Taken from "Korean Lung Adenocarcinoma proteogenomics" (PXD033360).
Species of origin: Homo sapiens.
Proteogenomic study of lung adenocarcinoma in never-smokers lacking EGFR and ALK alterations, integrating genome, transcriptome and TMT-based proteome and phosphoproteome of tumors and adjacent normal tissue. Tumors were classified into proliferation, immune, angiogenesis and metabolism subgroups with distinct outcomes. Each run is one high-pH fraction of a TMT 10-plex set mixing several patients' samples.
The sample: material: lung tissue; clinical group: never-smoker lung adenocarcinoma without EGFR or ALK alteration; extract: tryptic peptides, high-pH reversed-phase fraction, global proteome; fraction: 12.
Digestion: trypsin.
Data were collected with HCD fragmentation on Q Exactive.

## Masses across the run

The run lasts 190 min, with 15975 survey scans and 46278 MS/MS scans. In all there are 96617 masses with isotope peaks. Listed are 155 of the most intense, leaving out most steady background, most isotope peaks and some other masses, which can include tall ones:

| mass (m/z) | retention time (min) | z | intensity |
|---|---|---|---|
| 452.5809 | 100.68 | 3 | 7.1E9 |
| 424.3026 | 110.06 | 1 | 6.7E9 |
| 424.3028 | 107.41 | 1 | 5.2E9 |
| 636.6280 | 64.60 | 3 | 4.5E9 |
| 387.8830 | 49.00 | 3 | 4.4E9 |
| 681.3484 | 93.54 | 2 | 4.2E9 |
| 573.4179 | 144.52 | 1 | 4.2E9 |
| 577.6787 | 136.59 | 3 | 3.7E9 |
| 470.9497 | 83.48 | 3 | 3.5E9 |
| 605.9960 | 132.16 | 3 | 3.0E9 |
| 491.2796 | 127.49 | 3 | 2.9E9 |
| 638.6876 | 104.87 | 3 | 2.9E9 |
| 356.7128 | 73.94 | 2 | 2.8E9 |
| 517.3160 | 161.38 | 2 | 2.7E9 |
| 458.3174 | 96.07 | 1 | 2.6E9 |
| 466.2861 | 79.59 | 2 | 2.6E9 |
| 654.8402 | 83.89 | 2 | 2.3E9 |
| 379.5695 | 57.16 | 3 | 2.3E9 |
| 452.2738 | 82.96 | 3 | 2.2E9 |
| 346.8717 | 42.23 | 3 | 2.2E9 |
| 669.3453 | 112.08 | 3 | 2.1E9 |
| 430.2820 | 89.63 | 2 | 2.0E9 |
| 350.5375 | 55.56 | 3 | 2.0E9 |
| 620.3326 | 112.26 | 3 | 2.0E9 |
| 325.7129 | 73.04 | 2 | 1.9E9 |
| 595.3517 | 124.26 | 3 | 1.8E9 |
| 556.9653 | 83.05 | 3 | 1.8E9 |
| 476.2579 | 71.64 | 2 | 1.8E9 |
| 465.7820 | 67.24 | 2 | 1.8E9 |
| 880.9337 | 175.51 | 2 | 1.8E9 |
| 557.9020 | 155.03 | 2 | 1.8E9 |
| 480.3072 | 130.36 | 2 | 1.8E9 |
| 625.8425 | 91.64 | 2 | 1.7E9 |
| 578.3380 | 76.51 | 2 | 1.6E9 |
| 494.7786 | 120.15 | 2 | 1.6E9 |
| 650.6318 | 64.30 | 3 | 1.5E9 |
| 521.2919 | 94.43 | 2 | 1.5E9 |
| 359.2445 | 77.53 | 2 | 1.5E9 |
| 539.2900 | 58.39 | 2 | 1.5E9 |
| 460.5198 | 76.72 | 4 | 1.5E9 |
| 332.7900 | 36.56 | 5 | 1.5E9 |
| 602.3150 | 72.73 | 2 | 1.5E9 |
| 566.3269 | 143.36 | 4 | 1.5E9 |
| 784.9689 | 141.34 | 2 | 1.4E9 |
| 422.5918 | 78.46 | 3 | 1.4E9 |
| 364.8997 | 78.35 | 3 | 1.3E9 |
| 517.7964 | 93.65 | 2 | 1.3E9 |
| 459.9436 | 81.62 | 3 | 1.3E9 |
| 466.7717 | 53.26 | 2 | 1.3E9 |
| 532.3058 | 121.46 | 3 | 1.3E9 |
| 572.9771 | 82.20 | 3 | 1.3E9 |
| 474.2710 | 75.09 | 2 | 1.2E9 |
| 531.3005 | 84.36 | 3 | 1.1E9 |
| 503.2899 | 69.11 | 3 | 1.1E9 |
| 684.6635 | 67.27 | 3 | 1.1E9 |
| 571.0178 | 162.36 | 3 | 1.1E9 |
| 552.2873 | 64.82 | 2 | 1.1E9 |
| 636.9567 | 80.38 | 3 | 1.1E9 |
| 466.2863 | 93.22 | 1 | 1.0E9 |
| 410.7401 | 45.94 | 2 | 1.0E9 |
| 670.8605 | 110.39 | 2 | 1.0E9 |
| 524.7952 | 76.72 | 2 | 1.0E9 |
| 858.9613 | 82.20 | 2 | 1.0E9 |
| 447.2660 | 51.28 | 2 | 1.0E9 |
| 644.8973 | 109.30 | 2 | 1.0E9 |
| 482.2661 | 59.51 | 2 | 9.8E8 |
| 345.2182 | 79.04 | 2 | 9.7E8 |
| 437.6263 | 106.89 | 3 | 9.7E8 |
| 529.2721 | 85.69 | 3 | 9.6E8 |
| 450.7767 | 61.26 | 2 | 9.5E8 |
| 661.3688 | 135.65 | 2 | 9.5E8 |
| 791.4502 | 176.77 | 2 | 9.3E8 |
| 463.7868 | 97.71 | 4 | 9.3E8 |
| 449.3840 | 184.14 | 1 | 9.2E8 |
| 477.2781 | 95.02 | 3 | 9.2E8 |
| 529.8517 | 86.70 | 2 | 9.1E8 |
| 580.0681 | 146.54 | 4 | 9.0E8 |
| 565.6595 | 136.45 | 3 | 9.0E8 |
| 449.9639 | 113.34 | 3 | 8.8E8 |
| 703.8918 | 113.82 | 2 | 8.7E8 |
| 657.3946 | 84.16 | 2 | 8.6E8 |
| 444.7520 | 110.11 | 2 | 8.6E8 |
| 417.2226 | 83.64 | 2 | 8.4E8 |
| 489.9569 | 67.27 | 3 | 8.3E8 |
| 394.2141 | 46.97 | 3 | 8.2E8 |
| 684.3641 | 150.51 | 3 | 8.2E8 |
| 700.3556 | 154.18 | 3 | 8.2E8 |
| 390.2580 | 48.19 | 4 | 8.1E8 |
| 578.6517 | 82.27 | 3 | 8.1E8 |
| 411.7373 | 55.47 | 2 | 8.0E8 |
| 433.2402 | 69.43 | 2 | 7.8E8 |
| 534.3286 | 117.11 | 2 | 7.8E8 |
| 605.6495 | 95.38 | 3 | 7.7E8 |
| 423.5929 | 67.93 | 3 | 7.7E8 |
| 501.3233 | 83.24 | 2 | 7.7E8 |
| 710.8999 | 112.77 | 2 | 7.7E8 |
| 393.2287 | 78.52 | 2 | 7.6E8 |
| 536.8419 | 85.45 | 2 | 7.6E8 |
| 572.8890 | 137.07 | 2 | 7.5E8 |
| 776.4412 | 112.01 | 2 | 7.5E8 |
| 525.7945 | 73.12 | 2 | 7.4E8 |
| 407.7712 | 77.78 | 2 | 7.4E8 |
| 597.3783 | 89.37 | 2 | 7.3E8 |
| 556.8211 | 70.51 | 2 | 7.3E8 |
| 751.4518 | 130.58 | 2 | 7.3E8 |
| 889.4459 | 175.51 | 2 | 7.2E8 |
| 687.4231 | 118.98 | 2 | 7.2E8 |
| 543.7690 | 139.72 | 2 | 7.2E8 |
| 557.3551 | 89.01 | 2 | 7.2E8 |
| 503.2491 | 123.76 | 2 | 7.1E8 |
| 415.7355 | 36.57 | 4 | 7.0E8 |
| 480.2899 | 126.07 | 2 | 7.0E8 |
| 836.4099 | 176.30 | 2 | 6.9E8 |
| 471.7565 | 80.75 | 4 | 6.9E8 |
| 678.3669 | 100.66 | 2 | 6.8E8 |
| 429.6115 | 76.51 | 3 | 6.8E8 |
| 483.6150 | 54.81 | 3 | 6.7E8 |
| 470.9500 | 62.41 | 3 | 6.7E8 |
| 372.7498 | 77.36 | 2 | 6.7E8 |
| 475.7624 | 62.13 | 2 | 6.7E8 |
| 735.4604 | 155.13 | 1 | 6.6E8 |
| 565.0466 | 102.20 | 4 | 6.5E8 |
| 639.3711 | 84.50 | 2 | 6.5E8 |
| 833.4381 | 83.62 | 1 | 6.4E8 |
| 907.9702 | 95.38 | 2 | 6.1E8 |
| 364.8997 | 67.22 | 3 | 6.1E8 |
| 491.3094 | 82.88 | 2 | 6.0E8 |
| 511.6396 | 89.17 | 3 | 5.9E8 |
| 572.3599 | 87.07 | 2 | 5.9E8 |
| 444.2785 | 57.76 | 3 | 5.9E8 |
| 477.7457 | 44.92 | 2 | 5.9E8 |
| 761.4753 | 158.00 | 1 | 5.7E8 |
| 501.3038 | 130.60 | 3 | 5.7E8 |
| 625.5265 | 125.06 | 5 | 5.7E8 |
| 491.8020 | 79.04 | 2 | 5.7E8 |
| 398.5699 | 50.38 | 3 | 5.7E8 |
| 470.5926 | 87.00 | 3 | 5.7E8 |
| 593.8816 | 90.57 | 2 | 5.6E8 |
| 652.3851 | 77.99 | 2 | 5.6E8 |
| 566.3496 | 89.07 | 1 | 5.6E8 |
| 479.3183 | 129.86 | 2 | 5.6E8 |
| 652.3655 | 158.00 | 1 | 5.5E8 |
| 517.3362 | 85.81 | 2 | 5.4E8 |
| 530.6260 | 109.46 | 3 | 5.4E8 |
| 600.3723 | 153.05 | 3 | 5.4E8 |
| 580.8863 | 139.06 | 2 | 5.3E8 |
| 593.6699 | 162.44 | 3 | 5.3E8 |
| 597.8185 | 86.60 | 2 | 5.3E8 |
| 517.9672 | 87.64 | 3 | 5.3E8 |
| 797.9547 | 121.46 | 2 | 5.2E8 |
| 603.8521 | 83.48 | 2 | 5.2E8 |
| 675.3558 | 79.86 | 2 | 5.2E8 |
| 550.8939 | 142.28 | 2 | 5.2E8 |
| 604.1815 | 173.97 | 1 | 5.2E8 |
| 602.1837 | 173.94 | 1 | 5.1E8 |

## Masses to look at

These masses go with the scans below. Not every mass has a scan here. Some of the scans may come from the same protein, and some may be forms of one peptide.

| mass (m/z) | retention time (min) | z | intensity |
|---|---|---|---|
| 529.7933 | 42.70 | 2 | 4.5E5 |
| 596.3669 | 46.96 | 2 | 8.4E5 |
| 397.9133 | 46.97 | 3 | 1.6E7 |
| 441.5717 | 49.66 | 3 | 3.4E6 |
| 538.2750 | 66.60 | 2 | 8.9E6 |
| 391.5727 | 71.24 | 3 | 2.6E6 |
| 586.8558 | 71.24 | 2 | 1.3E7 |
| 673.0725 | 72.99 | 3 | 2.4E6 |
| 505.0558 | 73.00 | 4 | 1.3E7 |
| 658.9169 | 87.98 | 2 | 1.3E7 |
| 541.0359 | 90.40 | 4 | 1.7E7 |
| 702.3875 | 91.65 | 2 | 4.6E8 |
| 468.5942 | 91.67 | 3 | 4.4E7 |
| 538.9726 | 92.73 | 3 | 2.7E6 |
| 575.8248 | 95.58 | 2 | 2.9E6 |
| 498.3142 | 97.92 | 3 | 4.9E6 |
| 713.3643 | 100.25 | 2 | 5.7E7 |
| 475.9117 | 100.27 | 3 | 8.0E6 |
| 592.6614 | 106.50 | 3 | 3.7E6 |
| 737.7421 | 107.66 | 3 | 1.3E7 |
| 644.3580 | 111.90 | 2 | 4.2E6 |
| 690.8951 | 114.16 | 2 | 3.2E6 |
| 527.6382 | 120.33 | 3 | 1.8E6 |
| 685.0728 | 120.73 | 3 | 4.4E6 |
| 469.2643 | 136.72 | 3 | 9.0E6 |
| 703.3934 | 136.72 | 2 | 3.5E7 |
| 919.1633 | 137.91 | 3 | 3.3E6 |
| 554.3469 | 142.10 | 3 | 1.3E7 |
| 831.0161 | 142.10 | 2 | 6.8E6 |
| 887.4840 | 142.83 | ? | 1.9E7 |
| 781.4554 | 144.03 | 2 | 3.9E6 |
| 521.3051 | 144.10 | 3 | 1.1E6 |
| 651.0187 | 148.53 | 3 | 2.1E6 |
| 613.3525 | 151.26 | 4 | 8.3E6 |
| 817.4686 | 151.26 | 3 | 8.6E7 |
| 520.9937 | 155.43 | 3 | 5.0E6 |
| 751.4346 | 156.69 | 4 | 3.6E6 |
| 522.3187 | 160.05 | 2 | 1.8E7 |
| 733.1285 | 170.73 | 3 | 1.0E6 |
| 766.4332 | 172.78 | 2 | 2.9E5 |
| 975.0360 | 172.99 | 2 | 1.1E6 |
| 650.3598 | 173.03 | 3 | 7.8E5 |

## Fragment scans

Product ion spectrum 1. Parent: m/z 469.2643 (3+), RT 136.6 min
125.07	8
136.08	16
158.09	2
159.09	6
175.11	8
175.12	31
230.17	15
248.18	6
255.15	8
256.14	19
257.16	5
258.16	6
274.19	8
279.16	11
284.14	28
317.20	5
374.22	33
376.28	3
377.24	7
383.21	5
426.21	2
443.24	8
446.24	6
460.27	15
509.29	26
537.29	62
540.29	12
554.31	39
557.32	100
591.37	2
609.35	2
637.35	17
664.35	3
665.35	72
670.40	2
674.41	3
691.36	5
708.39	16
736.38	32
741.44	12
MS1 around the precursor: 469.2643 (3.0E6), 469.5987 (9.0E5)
Fragment assignments: y1 = 175.12; y2 = 274.19; y3 = 460.27; y4 = 557.32; y4++ = 279.16; y5 = 670.40; y6 = 741.44; b1 = 317.20; b2 = 374.22; b3 = 537.29; b4 = 665.35; b5 = 736.38; y1-NH3 = 158.09; y2-NH3 = 257.16; y3-NH3 = 443.24; y4-NH3 = 540.29; a3 = 509.29; a4 = 637.35; a5 = 708.39; internal PW-CO = 256.14; internal PW = 284.14; internal PWV = 383.21; Imm-Y = 136.08; Imm-W = 159.09; cleaved tag = 230.17
Sequences that fit: {"(tmt)-SGYQALPWVR": "99%"}
Source protein: AP-1 complex subunit mu-2 (AP1M2, Q9Y6Q5) (or a close relative)

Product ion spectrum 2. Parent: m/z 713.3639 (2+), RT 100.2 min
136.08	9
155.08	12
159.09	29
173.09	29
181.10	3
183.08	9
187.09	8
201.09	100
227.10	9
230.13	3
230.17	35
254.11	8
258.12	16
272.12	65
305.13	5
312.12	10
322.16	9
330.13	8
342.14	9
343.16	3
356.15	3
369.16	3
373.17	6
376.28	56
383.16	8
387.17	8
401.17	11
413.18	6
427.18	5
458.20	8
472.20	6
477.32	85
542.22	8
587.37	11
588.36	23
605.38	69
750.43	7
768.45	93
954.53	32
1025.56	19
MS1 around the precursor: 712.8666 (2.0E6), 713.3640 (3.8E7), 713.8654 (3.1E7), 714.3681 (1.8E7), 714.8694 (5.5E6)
Fragment assignments: y1 = 376.28; y2 = 477.32; y3 = 605.38; y4 = 768.45; y5 = 954.53; y6 = 1025.56; b2 = 201.09; b3 = 272.12; b4 = 401.17; b5 = 472.20; y3-H2O = 587.37; y3-NH3 = 588.36; y4-H2O = 750.43; b2-H2O = 183.08; b3-H2O = 254.11; b4-H2O = 383.16; a2 = 173.09; a4 = 373.17; internal AW-CO = 230.13; internal AW = 258.12; internal EAE-H2O = 312.12; internal EAE = 330.13; internal EAW-H2O = 369.16; internal EAW = 387.17; internal AEAW = 458.20; Imm-Y = 136.08; Imm-W = 159.09; cleaved tag = 230.17
Sequences that fit: {"AEAEAWYQTK(tmt)": "99%"}
Source protein: Keratin, type II cytoskeletal 7 (KRT7, P08729) (or a close relative)

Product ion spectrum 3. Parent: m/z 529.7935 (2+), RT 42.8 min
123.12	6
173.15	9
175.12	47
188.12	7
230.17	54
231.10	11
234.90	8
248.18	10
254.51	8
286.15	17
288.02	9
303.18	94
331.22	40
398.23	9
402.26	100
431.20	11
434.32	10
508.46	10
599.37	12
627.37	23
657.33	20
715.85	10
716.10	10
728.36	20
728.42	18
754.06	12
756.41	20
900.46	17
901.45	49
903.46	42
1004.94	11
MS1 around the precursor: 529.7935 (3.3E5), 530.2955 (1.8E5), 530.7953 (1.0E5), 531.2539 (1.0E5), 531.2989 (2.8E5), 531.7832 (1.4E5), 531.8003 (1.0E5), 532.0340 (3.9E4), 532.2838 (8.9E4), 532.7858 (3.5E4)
Fragment assignments: y1 = 175.12; y2 = 303.18; y5 = 657.33; y6 = 728.36; b1 = 331.22; b2 = 402.26; b4 = 627.37; b5 = 756.41; y2-NH3 = 286.15; a4 = 599.37; cleaved tag = 230.17
Sequences that fit: {"(tmt)-TAPQEQR": "98%"}
Source protein: BLOC-3 complex member HPS4 (HPS4, Q9NQG7)

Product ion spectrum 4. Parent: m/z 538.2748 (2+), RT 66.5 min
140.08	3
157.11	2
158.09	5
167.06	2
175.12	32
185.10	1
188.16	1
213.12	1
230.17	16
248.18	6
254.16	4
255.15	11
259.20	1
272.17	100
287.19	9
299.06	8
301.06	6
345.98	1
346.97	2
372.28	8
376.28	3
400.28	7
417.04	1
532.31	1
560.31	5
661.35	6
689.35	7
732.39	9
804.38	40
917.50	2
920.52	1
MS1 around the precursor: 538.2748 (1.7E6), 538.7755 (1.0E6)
Fragment assignments: y1 = 175.12; y2 = 272.17; b1 = 287.19; b2 = 400.28; b3 = 560.31; b4 = 689.35; b5 = 804.38; y1-H2O = 157.11; y1-NH3 = 158.09; y2-H2O = 254.16; y2-NH3 = 255.15; a1 = 259.20; a2 = 372.28; a3 = 532.31; a4 = 661.35; cleaved tag = 230.17
Sequences that fit: {"(tmt)-GIC(cam)EDPR": "99%"}
Source protein: Calpain-5 (CAPN5, O15484)

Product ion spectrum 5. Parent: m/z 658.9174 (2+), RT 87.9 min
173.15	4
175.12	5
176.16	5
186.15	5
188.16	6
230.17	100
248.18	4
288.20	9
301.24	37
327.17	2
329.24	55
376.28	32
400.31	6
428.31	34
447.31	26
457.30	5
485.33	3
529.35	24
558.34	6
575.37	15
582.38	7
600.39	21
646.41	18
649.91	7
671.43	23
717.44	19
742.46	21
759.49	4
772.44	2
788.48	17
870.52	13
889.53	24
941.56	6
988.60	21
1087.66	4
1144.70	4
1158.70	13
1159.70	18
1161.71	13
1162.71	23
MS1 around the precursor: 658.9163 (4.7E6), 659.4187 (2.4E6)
Fragment assignments: y1 = 376.28; y2 = 447.31; y3 = 575.37; y4 = 646.41; y5 = 717.44; y6 = 788.48; y7 = 889.53; y8 = 988.60; b1 = 329.24; b2 = 428.31; b3 = 529.35; b4 = 600.39; b5 = 671.43; b6 = 742.46; b7 = 870.52; b8 = 941.56; y3-NH3 = 558.34; b4-H2O = 582.38; a1 = 301.24; a2 = 400.31; precursor-H2O++ = 649.91; cleaved tag = 230.17
Sequences that fit: {"(tmt)-VVTAAAQAK(tmt)": "99%"}
Source protein: Treacle protein (TCOF1, Q13428)

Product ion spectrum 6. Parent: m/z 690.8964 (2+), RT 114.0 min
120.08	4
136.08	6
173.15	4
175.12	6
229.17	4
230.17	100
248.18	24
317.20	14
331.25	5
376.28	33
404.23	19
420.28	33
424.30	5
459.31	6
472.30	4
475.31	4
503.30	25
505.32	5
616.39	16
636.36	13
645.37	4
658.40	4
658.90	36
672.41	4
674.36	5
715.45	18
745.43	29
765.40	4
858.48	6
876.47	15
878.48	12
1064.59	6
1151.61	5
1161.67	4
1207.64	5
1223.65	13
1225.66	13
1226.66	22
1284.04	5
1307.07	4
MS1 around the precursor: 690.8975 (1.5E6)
Fragment assignments: y1 = 376.28; y2 = 505.32; y3 = 636.36; y4 = 765.40; y5 = 878.48; y7 = 1064.59; b1 = 317.20; b2 = 404.23; b3 = 503.30; b4 = 616.39; b5 = 745.43; b6 = 876.47; a3 = 475.31; cleaved tag = 230.17
Sequences that fit: {"(tmt)-SSVLEMEK(tmt)": "99%"}
Source protein: Protein phosphatase 1 regulatory subunit 12B (PPP1R12B, O60237)

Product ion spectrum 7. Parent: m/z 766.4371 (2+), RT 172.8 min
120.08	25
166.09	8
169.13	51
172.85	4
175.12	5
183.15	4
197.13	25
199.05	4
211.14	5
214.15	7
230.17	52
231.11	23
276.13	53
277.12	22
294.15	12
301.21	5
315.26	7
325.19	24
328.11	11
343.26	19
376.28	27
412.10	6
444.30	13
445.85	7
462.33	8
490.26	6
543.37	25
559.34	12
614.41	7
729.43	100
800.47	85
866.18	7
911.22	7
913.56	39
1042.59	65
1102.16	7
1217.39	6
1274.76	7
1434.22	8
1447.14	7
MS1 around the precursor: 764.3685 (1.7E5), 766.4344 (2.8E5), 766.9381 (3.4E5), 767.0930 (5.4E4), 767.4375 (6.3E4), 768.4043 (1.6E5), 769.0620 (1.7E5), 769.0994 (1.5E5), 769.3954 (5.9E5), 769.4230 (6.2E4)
Fragment assignments: y1 = 166.09; y2 = 294.15; y4 = 490.26; b1 = 343.26; b2 = 444.30; b3 = 543.37; b4 = 614.41; b5 = 729.43; b6 = 800.47; b7 = 913.56; b8 = 1042.59; y2-H2O = 276.13; y2-NH3 = 277.12; a1 = 315.26; internal PV-CO = 169.13; internal PV = 197.13; internal PVQ = 325.19; Imm-F = 120.08; cleaved tag = 230.17
Sequences that fit: {"(tmt)-LTVADALEPVQF": "90%"}
Source protein: cAMP-dependent protein kinase type I-beta regulatory subunit (PRKAR1B, P31321) (or a close relative)

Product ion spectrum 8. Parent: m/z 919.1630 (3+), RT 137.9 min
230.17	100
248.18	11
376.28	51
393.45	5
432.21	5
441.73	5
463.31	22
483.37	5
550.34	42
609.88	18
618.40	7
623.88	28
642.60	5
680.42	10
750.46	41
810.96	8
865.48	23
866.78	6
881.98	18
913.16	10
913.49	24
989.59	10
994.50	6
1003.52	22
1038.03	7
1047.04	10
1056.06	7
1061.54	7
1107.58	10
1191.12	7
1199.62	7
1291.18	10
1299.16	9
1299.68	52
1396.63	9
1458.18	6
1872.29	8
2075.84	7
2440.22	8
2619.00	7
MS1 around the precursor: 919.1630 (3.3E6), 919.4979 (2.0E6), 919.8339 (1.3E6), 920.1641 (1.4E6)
Fragment assignments: -
Sequences that fit: none found

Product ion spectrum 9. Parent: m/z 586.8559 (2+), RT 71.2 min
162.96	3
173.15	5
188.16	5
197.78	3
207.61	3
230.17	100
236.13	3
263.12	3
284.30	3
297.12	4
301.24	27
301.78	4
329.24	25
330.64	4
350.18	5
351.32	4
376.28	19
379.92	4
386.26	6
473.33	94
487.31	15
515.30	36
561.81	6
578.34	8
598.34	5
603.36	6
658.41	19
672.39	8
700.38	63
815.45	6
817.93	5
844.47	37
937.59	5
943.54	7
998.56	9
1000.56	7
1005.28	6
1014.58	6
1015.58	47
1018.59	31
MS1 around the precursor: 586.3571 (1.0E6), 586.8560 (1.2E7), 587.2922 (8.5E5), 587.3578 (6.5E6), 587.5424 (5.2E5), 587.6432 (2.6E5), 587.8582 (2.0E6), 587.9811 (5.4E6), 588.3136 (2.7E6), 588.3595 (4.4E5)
Fragment assignments: y1 = 376.28; y2 = 473.33; y4 = 658.41; y6 = 844.47; b1 = 329.24; b2 = 386.26; b3 = 515.30; b5 = 700.38; a1 = 301.24; a3 = 487.31; a5 = 672.39; precursor-NH3++ = 578.34; cleaved tag = 230.17
Sequences that fit: {"(tmt)-VGEANPK(tmt)": "95%"}
Source protein: Carbonic anhydrase 1 (CA1, P00915)

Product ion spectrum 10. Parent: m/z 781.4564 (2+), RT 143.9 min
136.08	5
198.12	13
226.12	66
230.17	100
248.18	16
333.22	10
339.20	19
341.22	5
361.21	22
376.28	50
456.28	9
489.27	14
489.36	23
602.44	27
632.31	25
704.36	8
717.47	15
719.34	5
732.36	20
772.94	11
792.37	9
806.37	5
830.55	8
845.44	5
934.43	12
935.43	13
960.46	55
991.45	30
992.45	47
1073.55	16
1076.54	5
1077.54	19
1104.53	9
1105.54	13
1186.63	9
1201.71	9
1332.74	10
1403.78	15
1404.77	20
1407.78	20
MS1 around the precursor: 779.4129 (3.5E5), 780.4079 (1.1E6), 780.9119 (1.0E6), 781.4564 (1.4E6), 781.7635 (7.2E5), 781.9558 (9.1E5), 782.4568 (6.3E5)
Fragment assignments: y1 = 376.28; y2 = 489.36; y3 = 602.44; y4 = 717.47; y5 = 830.55; y8 = 1201.71; b1 = 361.21; b2 = 489.27; b4 = 732.36; b5 = 845.44; b6 = 960.46; b7 = 1073.55; b8 = 1186.63; a1 = 333.22; a4 = 704.36; precursor-NH3++ = 772.94; cleaved tag = 230.17
Sequences that fit: {"(tmt)-MQNELDILK(tmt)": "99%"}
Source protein: Isoform 4 of Inhibitor of nuclear factor kappa-B kinase-interacting protein (IKBIP, Q70UQ0-4)

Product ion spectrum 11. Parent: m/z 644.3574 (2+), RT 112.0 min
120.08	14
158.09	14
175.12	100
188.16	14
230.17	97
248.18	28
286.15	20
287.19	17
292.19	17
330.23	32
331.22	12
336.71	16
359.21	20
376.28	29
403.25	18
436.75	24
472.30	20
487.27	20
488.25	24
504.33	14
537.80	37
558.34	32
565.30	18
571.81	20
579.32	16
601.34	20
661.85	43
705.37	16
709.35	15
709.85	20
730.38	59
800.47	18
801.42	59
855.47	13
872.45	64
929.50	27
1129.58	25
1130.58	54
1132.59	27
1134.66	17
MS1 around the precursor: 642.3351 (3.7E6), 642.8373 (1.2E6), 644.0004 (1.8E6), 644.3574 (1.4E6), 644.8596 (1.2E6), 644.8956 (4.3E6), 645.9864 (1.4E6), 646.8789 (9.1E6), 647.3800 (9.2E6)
Fragment assignments: y1 = 175.12; y5 = 558.34; y7 = 800.47; y8 = 929.50; b1 = 359.21; b2 = 488.25; b3 = 601.34; b4 = 730.38; b5 = 801.42; b6 = 872.45; y1-NH3 = 158.09; y2-NH3 = 286.15; a1 = 331.22; cleaved tag = 230.17
Sequences that fit: {"(tmt)-EELEAALQR": "99%"}
Source protein: Keratin, type II cytoskeletal 7 (KRT7, P08729) (or a close relative)

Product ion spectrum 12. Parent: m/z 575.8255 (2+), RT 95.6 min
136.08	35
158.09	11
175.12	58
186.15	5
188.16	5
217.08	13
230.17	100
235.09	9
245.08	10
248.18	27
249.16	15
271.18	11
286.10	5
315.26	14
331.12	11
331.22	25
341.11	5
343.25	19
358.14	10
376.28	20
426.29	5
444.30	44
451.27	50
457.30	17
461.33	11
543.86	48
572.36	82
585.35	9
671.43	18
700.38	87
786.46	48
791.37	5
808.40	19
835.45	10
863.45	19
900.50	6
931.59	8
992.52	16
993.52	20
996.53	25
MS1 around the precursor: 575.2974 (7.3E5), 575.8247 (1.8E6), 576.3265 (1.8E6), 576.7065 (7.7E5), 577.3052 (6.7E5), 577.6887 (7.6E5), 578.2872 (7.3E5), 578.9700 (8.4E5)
Fragment assignments: y1 = 175.12; y3 = 451.27; y6 = 808.40; b1 = 343.25; b2 = 457.30; b3 = 585.35; b4 = 700.38; b5 = 863.45; y1-NH3 = 158.09; y2-NH3 = 271.18; y6-NH3 = 791.37; a1 = 315.26; a5 = 835.45; internal NQD = 358.14; Imm-Y = 136.08; cleaved tag = 230.17
Sequences that fit: {"(tmt)-INQDYIR": "99%"}
Source protein: S1 RNA-binding domain-containing protein 1 (SRBD1, Q8N5C6)

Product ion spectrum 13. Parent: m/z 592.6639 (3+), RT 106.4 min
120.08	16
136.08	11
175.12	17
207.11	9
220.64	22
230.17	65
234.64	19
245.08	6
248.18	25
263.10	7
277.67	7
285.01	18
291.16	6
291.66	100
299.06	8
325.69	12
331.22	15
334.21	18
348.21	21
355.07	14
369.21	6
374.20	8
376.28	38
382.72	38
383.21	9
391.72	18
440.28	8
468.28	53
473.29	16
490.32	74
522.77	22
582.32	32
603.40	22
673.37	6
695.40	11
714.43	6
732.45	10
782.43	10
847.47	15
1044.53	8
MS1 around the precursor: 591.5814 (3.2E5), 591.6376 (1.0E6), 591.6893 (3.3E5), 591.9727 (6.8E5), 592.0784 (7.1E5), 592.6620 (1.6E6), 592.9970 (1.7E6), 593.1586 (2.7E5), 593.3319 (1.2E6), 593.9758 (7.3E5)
Fragment assignments: y1 = 376.28; y2 = 490.32; y3 = 603.40; y4 = 732.45; y5 = 847.47; b1 = 331.22; b2 = 468.28; b2++ = 234.64; b3 = 582.32; b3++ = 291.66; b4 = 695.40; b4++ = 348.21; b5 = 782.43; b5++ = 391.72; b7 = 1044.53; b7++ = 522.77; y2-NH3 = 473.29; y4-H2O = 714.43; b5-H2O++ = 382.72; b5-NH3++ = 383.21; a2 = 440.28; internal DE = 245.08; internal FD = 263.10; Imm-F = 120.08; cleaved tag = 230.17
Sequences that fit: {"(tmt)-THNLSFDEINK(tmt)": "99%"}
Source protein: Alcohol dehydrogenase class-3 (ADH5, P11766)

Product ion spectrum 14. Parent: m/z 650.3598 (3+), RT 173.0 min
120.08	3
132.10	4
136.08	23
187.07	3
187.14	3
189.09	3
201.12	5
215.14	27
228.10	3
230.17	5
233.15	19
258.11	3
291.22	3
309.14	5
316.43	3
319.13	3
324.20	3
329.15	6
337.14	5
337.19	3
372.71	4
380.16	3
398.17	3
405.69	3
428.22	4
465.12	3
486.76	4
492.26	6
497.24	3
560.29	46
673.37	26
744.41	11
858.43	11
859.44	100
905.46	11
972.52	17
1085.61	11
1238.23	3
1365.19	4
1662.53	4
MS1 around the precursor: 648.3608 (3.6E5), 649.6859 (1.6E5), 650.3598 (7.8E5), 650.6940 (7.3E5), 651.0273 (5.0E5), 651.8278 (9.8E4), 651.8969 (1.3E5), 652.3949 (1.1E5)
Fragment assignments: y1 = 132.10; y2 = 233.15; b3 = 560.29; b4 = 673.37; b5 = 744.41; b6 = 859.44; b7 = 972.52; b8 = 1085.61; y2-H2O = 215.14; internal AD = 187.07; internal ST = 189.09; internal LS = 201.12; internal QIAD = 428.22; cleaved tag = 230.17
Sequences that fit: {"(tmt)-DSQIADILSTSGTVVTI": "99%"}
Source protein: Syntenin-1 (SDCBP, O00560)

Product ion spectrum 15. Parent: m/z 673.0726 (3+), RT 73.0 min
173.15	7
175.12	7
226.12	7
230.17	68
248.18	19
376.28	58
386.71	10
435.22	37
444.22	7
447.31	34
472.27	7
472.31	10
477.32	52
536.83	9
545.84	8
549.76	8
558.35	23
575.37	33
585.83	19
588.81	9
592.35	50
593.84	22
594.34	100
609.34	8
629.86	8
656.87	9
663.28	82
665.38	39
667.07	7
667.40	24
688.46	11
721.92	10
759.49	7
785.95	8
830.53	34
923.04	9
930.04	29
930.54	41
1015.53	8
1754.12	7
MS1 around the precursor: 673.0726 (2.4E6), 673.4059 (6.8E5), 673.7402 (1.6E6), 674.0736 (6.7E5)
Fragment assignments: y1 = 376.28; y2 = 447.31; y3 = 575.37; y4 = 688.46; y5 = 759.49; y6 = 830.53; b4++ = 472.31; b5++ = 536.83; b6++ = 594.34; b7++ = 629.86; b8++ = 665.38; b9++ = 721.92; b10++ = 785.95; y3-NH3 = 558.35; b6-NH3++ = 585.83; b8-NH3++ = 656.87; precursor-H2O+++ = 667.07; precursor-NH3+++ = 667.40; cleaved tag = 230.17
Sequences that fit: {"(tmt)-RK(tmt)AEEDAALQAK(tmt)": "99%"}
Source protein: Treacle protein (TCOF1, Q13428)

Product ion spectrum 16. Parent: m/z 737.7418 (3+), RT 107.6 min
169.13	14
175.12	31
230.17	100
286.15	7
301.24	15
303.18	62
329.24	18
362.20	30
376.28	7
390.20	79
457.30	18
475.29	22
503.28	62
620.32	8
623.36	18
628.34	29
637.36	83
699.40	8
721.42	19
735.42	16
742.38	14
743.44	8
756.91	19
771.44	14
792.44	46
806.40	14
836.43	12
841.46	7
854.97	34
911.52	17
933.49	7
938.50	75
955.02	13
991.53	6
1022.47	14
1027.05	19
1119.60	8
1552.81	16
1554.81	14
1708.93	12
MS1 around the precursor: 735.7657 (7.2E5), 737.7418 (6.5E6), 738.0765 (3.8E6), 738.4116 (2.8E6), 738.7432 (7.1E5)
Fragment assignments: y1 = 175.12; y2 = 303.18; y5 = 628.34; y6 = 742.38; y7 = 841.46; y8 = 938.50; y11++ = 756.91; y13 = 1708.93; y13++ = 854.97; y14++ = 911.52; b1 = 390.20; b2 = 503.28; b4 = 699.40; b7++ = 637.36; b9++ = 735.42; b10++ = 792.44; b13++ = 955.02; y2-NH3 = 286.15; a1 = 362.20; a2 = 475.29; internal PVC(cam)GK(tmt) = 771.44; cleaved tag = 230.17
Sequences that fit: {"(tmt)-C(cam)LPVC(cam)GK(tmt)PVNPVEQR": "99%"}
Source protein: Complement C1r subcomponent (C1R, P00736)

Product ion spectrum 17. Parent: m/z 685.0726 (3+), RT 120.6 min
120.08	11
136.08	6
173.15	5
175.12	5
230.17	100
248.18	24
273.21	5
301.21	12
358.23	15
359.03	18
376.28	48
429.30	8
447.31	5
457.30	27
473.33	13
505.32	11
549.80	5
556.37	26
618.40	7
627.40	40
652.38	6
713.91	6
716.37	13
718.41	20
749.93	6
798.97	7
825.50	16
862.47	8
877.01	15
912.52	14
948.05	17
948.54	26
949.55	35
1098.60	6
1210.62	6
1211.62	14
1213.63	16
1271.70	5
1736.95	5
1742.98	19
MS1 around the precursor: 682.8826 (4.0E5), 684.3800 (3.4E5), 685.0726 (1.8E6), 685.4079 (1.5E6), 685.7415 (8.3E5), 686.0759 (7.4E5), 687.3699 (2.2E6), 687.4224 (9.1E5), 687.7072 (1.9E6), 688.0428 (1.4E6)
Fragment assignments: y1 = 376.28; y2 = 505.32; y3 = 618.40; y5 = 862.47; y10++ = 713.91; y12++ = 798.97; y14++ = 877.01; b1 = 301.21; b2 = 358.23; b3 = 457.30; b4 = 556.37; b5 = 627.40; b7 = 825.50; b12++ = 718.41; y7-NH3 = 1098.60; y7-NH3++ = 549.80; b11-NH3++ = 652.38; a1 = 273.21; a3 = 429.30; cleaved tag = 230.17
Sequences that fit: {"(tmt)-AGVVAPTLPREDLEK(tmt)": "99%"}
Source protein: ATP-dependent DNA helicase Q1 (RECQL, P46063)

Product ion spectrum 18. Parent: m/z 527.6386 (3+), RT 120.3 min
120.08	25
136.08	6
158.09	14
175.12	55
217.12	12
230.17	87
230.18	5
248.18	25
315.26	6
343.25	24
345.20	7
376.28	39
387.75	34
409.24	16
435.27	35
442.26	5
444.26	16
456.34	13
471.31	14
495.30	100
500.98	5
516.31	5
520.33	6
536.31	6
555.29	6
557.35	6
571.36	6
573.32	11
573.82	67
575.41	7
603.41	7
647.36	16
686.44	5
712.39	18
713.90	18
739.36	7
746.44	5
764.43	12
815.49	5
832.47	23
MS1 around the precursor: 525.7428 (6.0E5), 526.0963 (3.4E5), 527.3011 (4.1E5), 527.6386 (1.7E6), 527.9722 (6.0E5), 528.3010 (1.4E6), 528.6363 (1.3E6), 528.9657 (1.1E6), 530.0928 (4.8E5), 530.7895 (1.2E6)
Fragment assignments: y1 = 175.12; y3 = 435.27; y6 = 764.43; b1 = 345.20; b3++ = 409.24; b5++ = 516.31; b6++ = 573.82; b7++ = 647.36; y1-NH3 = 158.09; Imm-F = 120.08; cleaved tag = 230.17
Sequences that fit: {"(tmt)-DK(tmt)DTLDFIR": "99%"}
Source protein: S1 RNA-binding domain-containing protein 1 (SRBD1, Q8N5C6)

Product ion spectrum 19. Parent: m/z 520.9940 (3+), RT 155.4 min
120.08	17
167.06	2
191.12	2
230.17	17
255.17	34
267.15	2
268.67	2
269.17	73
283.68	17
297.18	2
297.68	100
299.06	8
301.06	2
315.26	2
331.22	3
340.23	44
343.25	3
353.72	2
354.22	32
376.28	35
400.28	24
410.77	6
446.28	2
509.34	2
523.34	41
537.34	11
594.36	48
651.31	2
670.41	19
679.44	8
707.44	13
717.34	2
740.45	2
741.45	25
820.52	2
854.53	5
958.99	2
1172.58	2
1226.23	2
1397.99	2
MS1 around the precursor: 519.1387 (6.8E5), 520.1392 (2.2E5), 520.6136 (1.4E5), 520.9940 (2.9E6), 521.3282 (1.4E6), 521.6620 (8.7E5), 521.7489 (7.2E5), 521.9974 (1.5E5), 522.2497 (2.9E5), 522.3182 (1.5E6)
Fragment assignments: y1 = 376.28; y2 = 523.34; y3 = 670.41; y4 = 741.45; y5 = 854.53; b1 = 343.25; b2 = 400.28; b3 = 537.34; b3++ = 269.17; b4 = 594.36; b4++ = 297.68; b5 = 707.44; b5++ = 354.22; b6 = 820.52; b6++ = 410.77; b7++ = 446.28; a1 = 315.26; a3 = 509.34; a5 = 679.44; Imm-F = 120.08; cleaved tag = 230.17
Sequences that fit: {"(tmt)-LGHGLLAFFK(tmt)": "99%"}
Source protein: Calpain-5 (CAPN5, O15484)

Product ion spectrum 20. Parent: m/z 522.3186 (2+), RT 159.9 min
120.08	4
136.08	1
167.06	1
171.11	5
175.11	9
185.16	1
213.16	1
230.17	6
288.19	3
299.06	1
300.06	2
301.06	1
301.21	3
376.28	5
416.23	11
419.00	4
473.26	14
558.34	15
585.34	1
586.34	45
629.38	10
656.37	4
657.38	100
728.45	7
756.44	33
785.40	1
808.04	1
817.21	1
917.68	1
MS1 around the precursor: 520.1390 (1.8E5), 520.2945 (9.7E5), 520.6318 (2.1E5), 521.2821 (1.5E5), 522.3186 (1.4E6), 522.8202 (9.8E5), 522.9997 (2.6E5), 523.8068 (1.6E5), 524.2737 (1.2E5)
Fragment assignments: y2 = 175.11; y3 = 288.19; b1 = 301.21; b2 = 416.23; b3 = 473.26; b4 = 586.34; b5 = 657.38; b6 = 756.44; a4 = 558.34; a5 = 629.38; a6 = 728.45; internal GL = 171.11; internal VI-CO = 185.16; internal VI = 213.16; cleaved tag = 230.17
Sequences that fit: {"(tmt)-ADGLAVIGV": "99%"}
Source protein: Carbonic anhydrase 1 (CA1, P00915)

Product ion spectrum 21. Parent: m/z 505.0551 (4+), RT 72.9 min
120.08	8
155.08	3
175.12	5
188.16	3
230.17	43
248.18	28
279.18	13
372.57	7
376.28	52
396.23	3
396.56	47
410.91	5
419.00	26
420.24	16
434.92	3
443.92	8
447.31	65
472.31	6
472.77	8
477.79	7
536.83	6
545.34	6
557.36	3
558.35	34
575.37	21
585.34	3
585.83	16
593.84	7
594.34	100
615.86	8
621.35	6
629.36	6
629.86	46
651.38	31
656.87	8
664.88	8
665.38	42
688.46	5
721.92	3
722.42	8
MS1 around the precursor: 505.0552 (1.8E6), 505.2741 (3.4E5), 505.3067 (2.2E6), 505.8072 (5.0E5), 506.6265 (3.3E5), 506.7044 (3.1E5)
The same neutral mass as scan 15, at another charge and at about the same time. Shared peaks include that scan's b6++, b7++, b8++, b9++, y1, y2, y3 and y4.
Fragment assignments: y1 = 376.28; y2 = 447.31; y3 = 575.37; y4 = 688.46; b4++ = 472.31; b5++ = 536.83; b6++ = 594.34; b6+++ = 396.56; b7++ = 629.86; b7+++ = 420.24; b8++ = 665.38; b8+++ = 443.92; b9++ = 721.92; y3-H2O = 557.36; y3-NH3 = 558.35; b6-H2O++ = 585.34; b6-NH3++ = 585.83; b7-NH3++ = 621.35; b8-NH3++ = 656.87; cleaved tag = 230.17
Sequences that fit: {"(tmt)-RK(tmt)AEEDAALQAK(tmt)": "99%"}
Source protein: Treacle protein (TCOF1, Q13428)

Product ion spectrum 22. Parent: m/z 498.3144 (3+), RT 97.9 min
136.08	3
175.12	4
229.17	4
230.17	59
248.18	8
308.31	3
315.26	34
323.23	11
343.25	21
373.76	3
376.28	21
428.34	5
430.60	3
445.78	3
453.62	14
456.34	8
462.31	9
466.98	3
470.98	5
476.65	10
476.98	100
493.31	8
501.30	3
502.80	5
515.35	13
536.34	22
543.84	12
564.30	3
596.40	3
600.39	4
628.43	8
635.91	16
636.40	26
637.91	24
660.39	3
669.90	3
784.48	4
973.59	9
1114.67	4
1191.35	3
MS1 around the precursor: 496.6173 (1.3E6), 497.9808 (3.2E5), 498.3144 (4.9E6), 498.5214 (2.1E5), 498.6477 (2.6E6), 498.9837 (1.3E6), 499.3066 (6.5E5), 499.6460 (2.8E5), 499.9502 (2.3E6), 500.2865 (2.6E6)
Fragment assignments: y1 = 376.28; y3++ = 323.23; y4++ = 373.76; y6++ = 445.78; b1 = 343.25; b2 = 456.34; b4 = 660.39; y2-NH3 = 515.35; y3-NH3 = 628.43; y7-CH4SO = 973.59; b4-CH4SO = 596.40; b6-CH4SO = 784.48; a1 = 315.26; a2 = 428.34; precursor-CH4SO+++ = 476.98; cleaved tag = 230.17
Sequences that fit: {"(tmt)-ILM(ox)GSTLRK(tmt)": "99%"}
Source protein: cAMP-dependent protein kinase type I-beta regulatory subunit (PRKAR1B, P31321) (or a close relative)

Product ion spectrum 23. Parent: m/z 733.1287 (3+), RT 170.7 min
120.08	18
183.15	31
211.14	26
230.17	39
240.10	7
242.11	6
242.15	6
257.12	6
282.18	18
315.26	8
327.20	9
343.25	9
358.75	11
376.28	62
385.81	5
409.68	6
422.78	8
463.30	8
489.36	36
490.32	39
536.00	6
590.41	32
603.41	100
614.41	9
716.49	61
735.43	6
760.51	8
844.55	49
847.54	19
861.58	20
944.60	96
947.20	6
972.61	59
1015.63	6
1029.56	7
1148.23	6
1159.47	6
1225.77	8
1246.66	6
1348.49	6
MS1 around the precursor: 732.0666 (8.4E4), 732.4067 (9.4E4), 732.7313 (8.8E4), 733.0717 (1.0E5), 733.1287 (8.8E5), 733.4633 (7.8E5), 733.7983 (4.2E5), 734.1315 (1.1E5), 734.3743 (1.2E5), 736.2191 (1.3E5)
Fragment assignments: y1 = 376.28; y2 = 489.36; y3 = 590.41; y5 = 760.51; y6 = 847.54; y7 = 944.60; y8 = 1015.63; y10 = 1225.77; b1 = 343.25; b2 = 490.32; b3 = 603.41; b4 = 716.49; b5 = 844.55; b6 = 972.61; a1 = 315.26; internal PL-CO = 183.15; internal PL = 211.14; internal PSG = 242.11; internal LQ = 242.15; internal QQ = 257.12; internal PLA = 282.18; Imm-F = 120.08; cleaved tag = 230.17
Sequences that fit: {"(tmt)-LFLLQQPLAPSGLTLK(tmt)": "99%"}
Source protein: Rhomboid domain-containing protein 2 (RHBDD2, Q6NTF9)

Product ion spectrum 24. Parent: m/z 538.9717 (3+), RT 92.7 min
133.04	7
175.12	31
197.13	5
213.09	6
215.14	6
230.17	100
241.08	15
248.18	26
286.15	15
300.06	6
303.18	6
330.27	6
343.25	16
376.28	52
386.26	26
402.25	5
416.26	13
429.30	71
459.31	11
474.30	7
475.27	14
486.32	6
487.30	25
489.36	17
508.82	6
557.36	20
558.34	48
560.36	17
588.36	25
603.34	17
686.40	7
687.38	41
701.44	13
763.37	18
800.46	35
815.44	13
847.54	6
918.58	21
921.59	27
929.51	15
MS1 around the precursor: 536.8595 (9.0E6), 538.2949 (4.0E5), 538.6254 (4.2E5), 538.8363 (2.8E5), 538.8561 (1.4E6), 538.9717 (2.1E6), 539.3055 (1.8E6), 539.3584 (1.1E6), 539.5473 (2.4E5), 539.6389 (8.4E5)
Compared with scan 11, the neutral mass is about 327.19 Da heavier. Recurring here: scan 11's y1, y5, y7 and y8. Shifted by that mass: scan 11's b1 to 686.40 (b4 here), b2 to 815.44 (b5 here).
Fragment assignments: y1 = 175.12; y2 = 303.18; y3 = 416.26; y4 = 487.30; y5 = 558.34; y6 = 687.38; y7 = 800.46; y8 = 929.51; b2 = 429.30; b3 = 557.36; b4 = 686.40; b5 = 815.44; y2-NH3 = 286.15; internal K(tmt)Q = 486.32; cleaved tag = 230.17
Sequences that fit: {"AK(tmt)QEELEAALQR": "99%"}
Source protein: Keratin, type II cytoskeletal 7 (KRT7, P08729) (or a close relative)

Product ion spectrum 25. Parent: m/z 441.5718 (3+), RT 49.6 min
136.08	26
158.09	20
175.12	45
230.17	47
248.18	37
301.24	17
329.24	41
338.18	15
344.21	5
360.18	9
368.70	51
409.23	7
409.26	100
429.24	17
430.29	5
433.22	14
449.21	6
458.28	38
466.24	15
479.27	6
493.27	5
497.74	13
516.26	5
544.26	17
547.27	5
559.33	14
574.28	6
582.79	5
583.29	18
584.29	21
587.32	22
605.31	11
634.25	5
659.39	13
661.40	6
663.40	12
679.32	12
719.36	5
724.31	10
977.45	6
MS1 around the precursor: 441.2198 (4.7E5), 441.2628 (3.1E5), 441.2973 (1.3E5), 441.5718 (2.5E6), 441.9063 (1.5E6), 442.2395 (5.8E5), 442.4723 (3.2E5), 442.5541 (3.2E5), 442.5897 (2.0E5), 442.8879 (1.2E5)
Fragment assignments: y1 = 175.12; y2 = 338.18; y3 = 466.24; y5++ = 368.70; y6++ = 433.22; y7++ = 497.74; b1 = 329.24; b2 = 458.28; b3 = 587.32; b5++ = 429.24; b6++ = 493.27; y1-NH3 = 158.09; y3-NH3 = 449.21; y4-NH3 = 605.31; y5-NH3 = 719.36; y5-NH3++ = 360.18; y7-NH3 = 977.45; a1 = 301.24; a2 = 430.29; a3 = 559.33; Imm-Y = 136.08; cleaved tag = 230.17
Sequences that fit: {"(tmt)-VEENRQYR": "99%"}
Source protein: Calpain-5 (CAPN5, O15484)

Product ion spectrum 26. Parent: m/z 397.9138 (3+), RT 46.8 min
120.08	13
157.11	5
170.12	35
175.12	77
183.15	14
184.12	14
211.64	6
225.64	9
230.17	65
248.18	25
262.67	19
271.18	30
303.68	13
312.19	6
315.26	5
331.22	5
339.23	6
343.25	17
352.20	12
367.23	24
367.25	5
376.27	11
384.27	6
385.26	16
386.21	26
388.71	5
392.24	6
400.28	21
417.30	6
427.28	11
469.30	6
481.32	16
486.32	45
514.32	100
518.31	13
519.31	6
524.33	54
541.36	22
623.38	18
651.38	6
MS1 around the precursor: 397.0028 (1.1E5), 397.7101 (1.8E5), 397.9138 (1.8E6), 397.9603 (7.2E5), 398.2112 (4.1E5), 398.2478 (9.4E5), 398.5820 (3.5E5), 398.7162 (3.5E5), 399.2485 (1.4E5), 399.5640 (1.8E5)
Fragment assignments: y1 = 175.12; y2 = 331.22; y4 = 541.36; y4++ = 271.18; b1 = 343.25; b2 = 400.28; b3 = 514.32; b4 = 651.38; y1-H2O = 157.11; y3-NH3 = 427.28; y4-NH3 = 524.33; y4-NH3++ = 262.67; a1 = 315.26; a3 = 486.32; a4 = 623.38; precursor-NH3+++ = 392.24; cleaved tag = 230.17
Sequences that fit: {"(tmt)-LGNHPIRR": "99%"}
Source protein: Complement C1r subcomponent (C1R, P00736)

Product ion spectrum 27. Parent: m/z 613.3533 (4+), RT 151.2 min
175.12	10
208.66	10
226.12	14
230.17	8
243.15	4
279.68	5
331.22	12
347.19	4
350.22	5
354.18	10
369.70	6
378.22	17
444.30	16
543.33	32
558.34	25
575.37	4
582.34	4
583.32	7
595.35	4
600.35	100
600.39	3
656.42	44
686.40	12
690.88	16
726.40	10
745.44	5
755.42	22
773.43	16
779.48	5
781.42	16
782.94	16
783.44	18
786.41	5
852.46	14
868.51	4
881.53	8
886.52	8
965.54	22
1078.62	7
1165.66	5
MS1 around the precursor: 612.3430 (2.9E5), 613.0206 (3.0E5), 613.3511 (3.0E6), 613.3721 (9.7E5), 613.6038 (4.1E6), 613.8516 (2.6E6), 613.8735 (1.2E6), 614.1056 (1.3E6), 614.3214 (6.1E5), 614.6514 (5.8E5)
Fragment assignments: y1 = 175.12; y5 = 600.35; y7 = 786.41; y12++ = 690.88; y13++ = 726.40; y14++ = 782.94; b1 = 331.22; b2 = 444.30; b3 = 558.34; b4 = 686.40; b5 = 773.43; b6 = 886.52; b14++ = 868.51; y4-H2O++ = 243.15; y5-H2O = 582.34; y5-NH3 = 583.32; b5-H2O = 755.42; a5 = 745.44; internal PLRLD = 595.35; cleaved tag = 230.17; y14++ M+1 = 783.44
Sequences that fit: {"(tmt)-TINQSLLAPLRLDADPSLQR": "99%"}
Source protein: Keratin, type II cytoskeletal 7 (KRT7, P08729) (or a close relative)

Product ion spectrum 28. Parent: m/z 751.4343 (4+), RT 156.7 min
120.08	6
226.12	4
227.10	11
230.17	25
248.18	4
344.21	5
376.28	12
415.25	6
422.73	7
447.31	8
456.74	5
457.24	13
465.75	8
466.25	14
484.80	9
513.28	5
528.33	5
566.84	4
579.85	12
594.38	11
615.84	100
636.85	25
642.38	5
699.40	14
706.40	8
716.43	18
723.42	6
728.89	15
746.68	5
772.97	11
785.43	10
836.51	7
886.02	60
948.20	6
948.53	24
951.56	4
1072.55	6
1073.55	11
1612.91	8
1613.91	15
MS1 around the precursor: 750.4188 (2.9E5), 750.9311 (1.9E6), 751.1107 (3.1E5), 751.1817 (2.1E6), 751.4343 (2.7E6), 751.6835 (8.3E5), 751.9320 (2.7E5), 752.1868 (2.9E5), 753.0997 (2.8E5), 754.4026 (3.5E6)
Fragment assignments: y1 = 376.28; y2 = 447.31; y3 = 594.38; y4 = 723.42; y5 = 836.51; y10++ = 716.43; y11++ = 772.97; y13++ = 886.02; b1 = 344.21; b2 = 415.25; b3 = 528.33; b4 = 642.38; b5 = 699.40; b7++ = 484.80; b9++ = 615.84; b11++ = 728.89; b12++ = 785.43; y4-NH3 = 706.40; b7-NH3 = 951.56; precursor-NH3++++ = 746.68; internal PQ = 226.12; internal PE = 227.10; Imm-F = 120.08; cleaved tag = 230.17
Sequences that fit: {"(tmt)-NALNGIRFDPEIPQTLRLEFAK(tmt) picked at isotope +2": "99%"}
Source protein: RNA-binding protein with multiple splicing (RBPMS, Q93062)

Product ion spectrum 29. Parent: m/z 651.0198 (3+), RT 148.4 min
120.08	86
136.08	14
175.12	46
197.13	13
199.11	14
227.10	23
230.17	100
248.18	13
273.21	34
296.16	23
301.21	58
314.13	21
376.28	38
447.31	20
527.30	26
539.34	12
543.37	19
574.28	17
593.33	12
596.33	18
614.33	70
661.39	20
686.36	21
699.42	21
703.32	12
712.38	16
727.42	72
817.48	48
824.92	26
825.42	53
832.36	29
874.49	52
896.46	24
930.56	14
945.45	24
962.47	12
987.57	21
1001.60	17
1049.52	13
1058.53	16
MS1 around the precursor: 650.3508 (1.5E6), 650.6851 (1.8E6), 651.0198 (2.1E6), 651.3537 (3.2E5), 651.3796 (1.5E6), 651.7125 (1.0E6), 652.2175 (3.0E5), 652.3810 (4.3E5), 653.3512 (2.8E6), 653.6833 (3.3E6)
Fragment assignments: y1 = 175.12; y4++ = 296.16; y7 = 962.47; y13++ = 824.92; b1 = 301.21; b3 = 527.30; b4 = 614.33; b5 = 727.42; b6 = 874.49; b7 = 987.57; y4-NH3 = 574.28; y5-NH3 = 703.32; y6-NH3 = 832.36; y7-NH3 = 945.45; y8-NH3 = 1058.53; b4-H2O = 596.33; a1 = 273.21; a5 = 699.42; internal PE-CO = 199.11; internal PE = 227.10; internal PES = 314.13; Imm-F = 120.08; cleaved tag = 230.17; y13++ M+1 = 825.42
Sequences that fit: {"(tmt)-APESLFLLEEMRER picked at isotope +2": "99%"}
Source protein: Unconventional myosin-Ie (MYO1E, Q12965)

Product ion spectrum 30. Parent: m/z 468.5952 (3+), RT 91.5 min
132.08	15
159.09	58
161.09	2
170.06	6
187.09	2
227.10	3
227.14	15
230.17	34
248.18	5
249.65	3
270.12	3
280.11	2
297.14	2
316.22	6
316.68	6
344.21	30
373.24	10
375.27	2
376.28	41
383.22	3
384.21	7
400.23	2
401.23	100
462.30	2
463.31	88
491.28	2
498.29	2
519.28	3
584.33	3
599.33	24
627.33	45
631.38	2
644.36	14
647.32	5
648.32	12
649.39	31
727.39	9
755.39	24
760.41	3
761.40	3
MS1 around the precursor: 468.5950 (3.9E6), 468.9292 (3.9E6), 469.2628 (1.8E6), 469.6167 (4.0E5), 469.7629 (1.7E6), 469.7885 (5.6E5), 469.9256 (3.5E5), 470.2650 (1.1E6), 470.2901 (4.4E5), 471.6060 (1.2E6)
Fragment assignments: y1 = 376.28; y2 = 463.31; y3 = 649.39; b1 = 344.21; b2 = 401.23; b3 = 498.29; b4 = 627.33; b5 = 755.39; y3-H2O = 631.38; y3-NH3++ = 316.68; b2-H2O = 383.22; b2-NH3 = 384.21; a1 = 316.22; a2 = 373.24; a4 = 599.33; a5 = 727.39; internal PE = 227.10; Imm-W = 159.09; cleaved tag = 230.17
Sequences that fit: {"(tmt)-NGPEQWSK(tmt)": "99%"}
Source protein: Carbonic anhydrase 1 (CA1, P00915)

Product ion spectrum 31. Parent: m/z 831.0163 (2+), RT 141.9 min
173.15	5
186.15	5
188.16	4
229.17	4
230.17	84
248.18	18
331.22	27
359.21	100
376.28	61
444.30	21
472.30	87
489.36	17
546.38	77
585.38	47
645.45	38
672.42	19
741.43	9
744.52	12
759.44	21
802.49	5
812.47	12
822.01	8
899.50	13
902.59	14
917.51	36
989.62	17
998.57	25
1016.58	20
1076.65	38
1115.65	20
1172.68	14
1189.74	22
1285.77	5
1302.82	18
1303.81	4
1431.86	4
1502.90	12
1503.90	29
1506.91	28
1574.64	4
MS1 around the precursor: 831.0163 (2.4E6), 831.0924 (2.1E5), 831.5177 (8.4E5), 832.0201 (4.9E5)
Fragment assignments: y1 = 376.28; y2 = 489.36; y3 = 546.38; y4 = 645.45; y5 = 744.52; y7 = 902.59; y8 = 989.62; y9 = 1076.65; y10 = 1189.74; y11 = 1302.82; b1 = 359.21; b2 = 472.30; b3 = 585.38; b4 = 672.42; b5 = 759.44; b7 = 917.51; b8 = 1016.58; b9 = 1115.65; b10 = 1172.68; b5-H2O = 741.43; b6-H2O = 812.47; b7-H2O = 899.50; b8-H2O = 998.57; a1 = 331.22; a2 = 444.30; precursor-H2O++ = 822.01; cleaved tag = 230.17
Sequences that fit: {"(tmt)-EIISSASVVGLK(tmt)": "99%"}
Source protein: Cullin-associated NEDD8-dissociated protein 1 (CAND1, Q86VP6)

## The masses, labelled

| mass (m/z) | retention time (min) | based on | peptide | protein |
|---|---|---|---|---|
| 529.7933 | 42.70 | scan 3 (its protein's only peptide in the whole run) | (tmt)-TAPQEQR | HPS4 (rests on one peptide) |
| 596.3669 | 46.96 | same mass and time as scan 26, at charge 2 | (tmt)-LGNHPIRR | C1R |
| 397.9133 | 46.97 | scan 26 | (tmt)-LGNHPIRR | C1R |
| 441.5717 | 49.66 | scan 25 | (tmt)-VEENRQYR | CAPN5 |
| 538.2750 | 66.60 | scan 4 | (tmt)-GIC(cam)EDPR | CAPN5 |
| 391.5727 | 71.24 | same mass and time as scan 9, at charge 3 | (tmt)-VGEANPK(tmt) | CA1 |
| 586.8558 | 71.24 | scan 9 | (tmt)-VGEANPK(tmt) | CA1 |
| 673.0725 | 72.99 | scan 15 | (tmt)-RK(tmt)AEEDAALQAK(tmt) | TCOF1 |
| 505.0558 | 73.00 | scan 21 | (tmt)-RK(tmt)AEEDAALQAK(tmt) | TCOF1 |
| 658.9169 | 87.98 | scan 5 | (tmt)-VVTAAAQAK(tmt) | TCOF1 |
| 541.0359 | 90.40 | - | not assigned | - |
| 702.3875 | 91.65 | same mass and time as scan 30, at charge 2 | (tmt)-NGPEQWSK(tmt) | CA1 |
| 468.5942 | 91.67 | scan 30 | (tmt)-NGPEQWSK(tmt) | CA1 |
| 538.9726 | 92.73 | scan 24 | AK(tmt)QEELEAALQR | KRT7 (or a close relative) |
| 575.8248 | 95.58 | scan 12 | (tmt)-INQDYIR | SRBD1 |
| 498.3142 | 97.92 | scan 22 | (tmt)-ILM(ox)GSTLRK(tmt) | PRKAR1B (or a close relative) |
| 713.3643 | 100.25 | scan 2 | AEAEAWYQTK(tmt) | KRT7 (or a close relative) |
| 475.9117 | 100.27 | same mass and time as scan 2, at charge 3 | AEAEAWYQTK(tmt) | KRT7 (or a close relative) |
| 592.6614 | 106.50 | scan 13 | (tmt)-THNLSFDEINK(tmt) | ADH5 |
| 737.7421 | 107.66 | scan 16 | (tmt)-C(cam)LPVC(cam)GK(tmt)PVNPVEQR | C1R |
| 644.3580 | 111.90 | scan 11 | (tmt)-EELEAALQR | KRT7 (or a close relative) |
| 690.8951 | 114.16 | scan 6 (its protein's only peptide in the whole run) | (tmt)-SSVLEMEK(tmt) | PPP1R12B (rests on one peptide) |
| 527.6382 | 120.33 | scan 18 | (tmt)-DK(tmt)DTLDFIR | SRBD1 |
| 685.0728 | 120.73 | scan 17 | (tmt)-AGVVAPTLPREDLEK(tmt) | RECQL |
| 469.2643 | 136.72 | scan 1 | (tmt)-SGYQALPWVR | AP1M2 (or a close relative) |
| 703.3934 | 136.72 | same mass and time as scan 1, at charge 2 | (tmt)-SGYQALPWVR | AP1M2 (or a close relative) |
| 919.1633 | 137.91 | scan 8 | not assigned | - |
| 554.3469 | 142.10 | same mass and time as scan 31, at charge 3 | (tmt)-EIISSASVVGLK(tmt) | CAND1 |
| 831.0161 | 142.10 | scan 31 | (tmt)-EIISSASVVGLK(tmt) | CAND1 |
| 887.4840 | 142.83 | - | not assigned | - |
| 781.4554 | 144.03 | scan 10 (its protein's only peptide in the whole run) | (tmt)-MQNELDILK(tmt) | IKBIP (rests on one peptide) |
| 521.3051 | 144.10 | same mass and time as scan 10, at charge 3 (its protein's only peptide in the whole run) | (tmt)-MQNELDILK(tmt) | IKBIP (rests on one peptide) |
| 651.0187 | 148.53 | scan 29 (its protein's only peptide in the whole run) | (tmt)-APESLFLLEEMRER picked at isotope +2 | MYO1E (rests on one peptide) |
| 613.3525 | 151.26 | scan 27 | (tmt)-TINQSLLAPLRLDADPSLQR | KRT7 (or a close relative) |
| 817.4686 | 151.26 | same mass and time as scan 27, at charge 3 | (tmt)-TINQSLLAPLRLDADPSLQR | KRT7 (or a close relative) |
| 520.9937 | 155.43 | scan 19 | (tmt)-LGHGLLAFFK(tmt) | CAPN5 |
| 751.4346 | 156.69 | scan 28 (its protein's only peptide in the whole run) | (tmt)-NALNGIRFDPEIPQTLRLEFAK(tmt) picked at isotope +2 | RBPMS (rests on one peptide) |
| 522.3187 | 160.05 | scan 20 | (tmt)-ADGLAVIGV | CA1 |
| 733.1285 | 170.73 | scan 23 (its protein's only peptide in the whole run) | (tmt)-LFLLQQPLAPSGLTLK(tmt) | RHBDD2 (rests on one peptide) |
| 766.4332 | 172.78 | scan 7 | (tmt)-LTVADALEPVQF | PRKAR1B (or a close relative) |
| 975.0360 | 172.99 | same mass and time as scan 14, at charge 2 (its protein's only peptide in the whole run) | (tmt)-DSQIADILSTSGTVVTI | SDCBP (rests on one peptide) |
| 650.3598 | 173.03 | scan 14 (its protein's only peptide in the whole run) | (tmt)-DSQIADILSTSGTVVTI | SDCBP (rests on one peptide) |

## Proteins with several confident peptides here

- Scans 2, 11, 24 and 27: 4 peptides of Keratin, type II cytoskeletal 7 (KRT7, P08729). These scans cover residues 67-86, 277-286 and 352-363 of its 469 residues. 1 of the peptides could also come from a close relative.
- Scans 4, 19 and 25: 3 peptides of Calpain-5 (CAPN5, O15484). These scans cover residues 56-62, 264-273 and 431-438 of its 640 residues.
- Scans 5, 15 and 21: 2 peptides of Treacle protein (TCOF1, Q13428). These scans cover residues 63-74 and 812-820 of its 1488 residues.
- Scans 7 and 22: 2 peptides of cAMP-dependent protein kinase type I-beta regulatory subunit (PRKAR1B, P31321). These scans cover residues 234-242 and 265-276 of its 381 residues. Each could also come from a close relative.
- Scans 9, 20 and 30: 3 peptides of Carbonic anhydrase 1 (CA1, P00915). These scans cover residues 12-19, 139-147 and 151-157 of its 261 residues.
- Scans 12 and 18: 2 peptides of S1 RNA-binding domain-containing protein 1 (SRBD1, Q8N5C6). These scans cover residues 380-388 and 768-774 of its 995 residues.
- Scans 16 and 26: 2 peptides of Complement C1r subcomponent (C1R, P00736). These scans cover residues 447-461 and 532-539 of its 705 residues.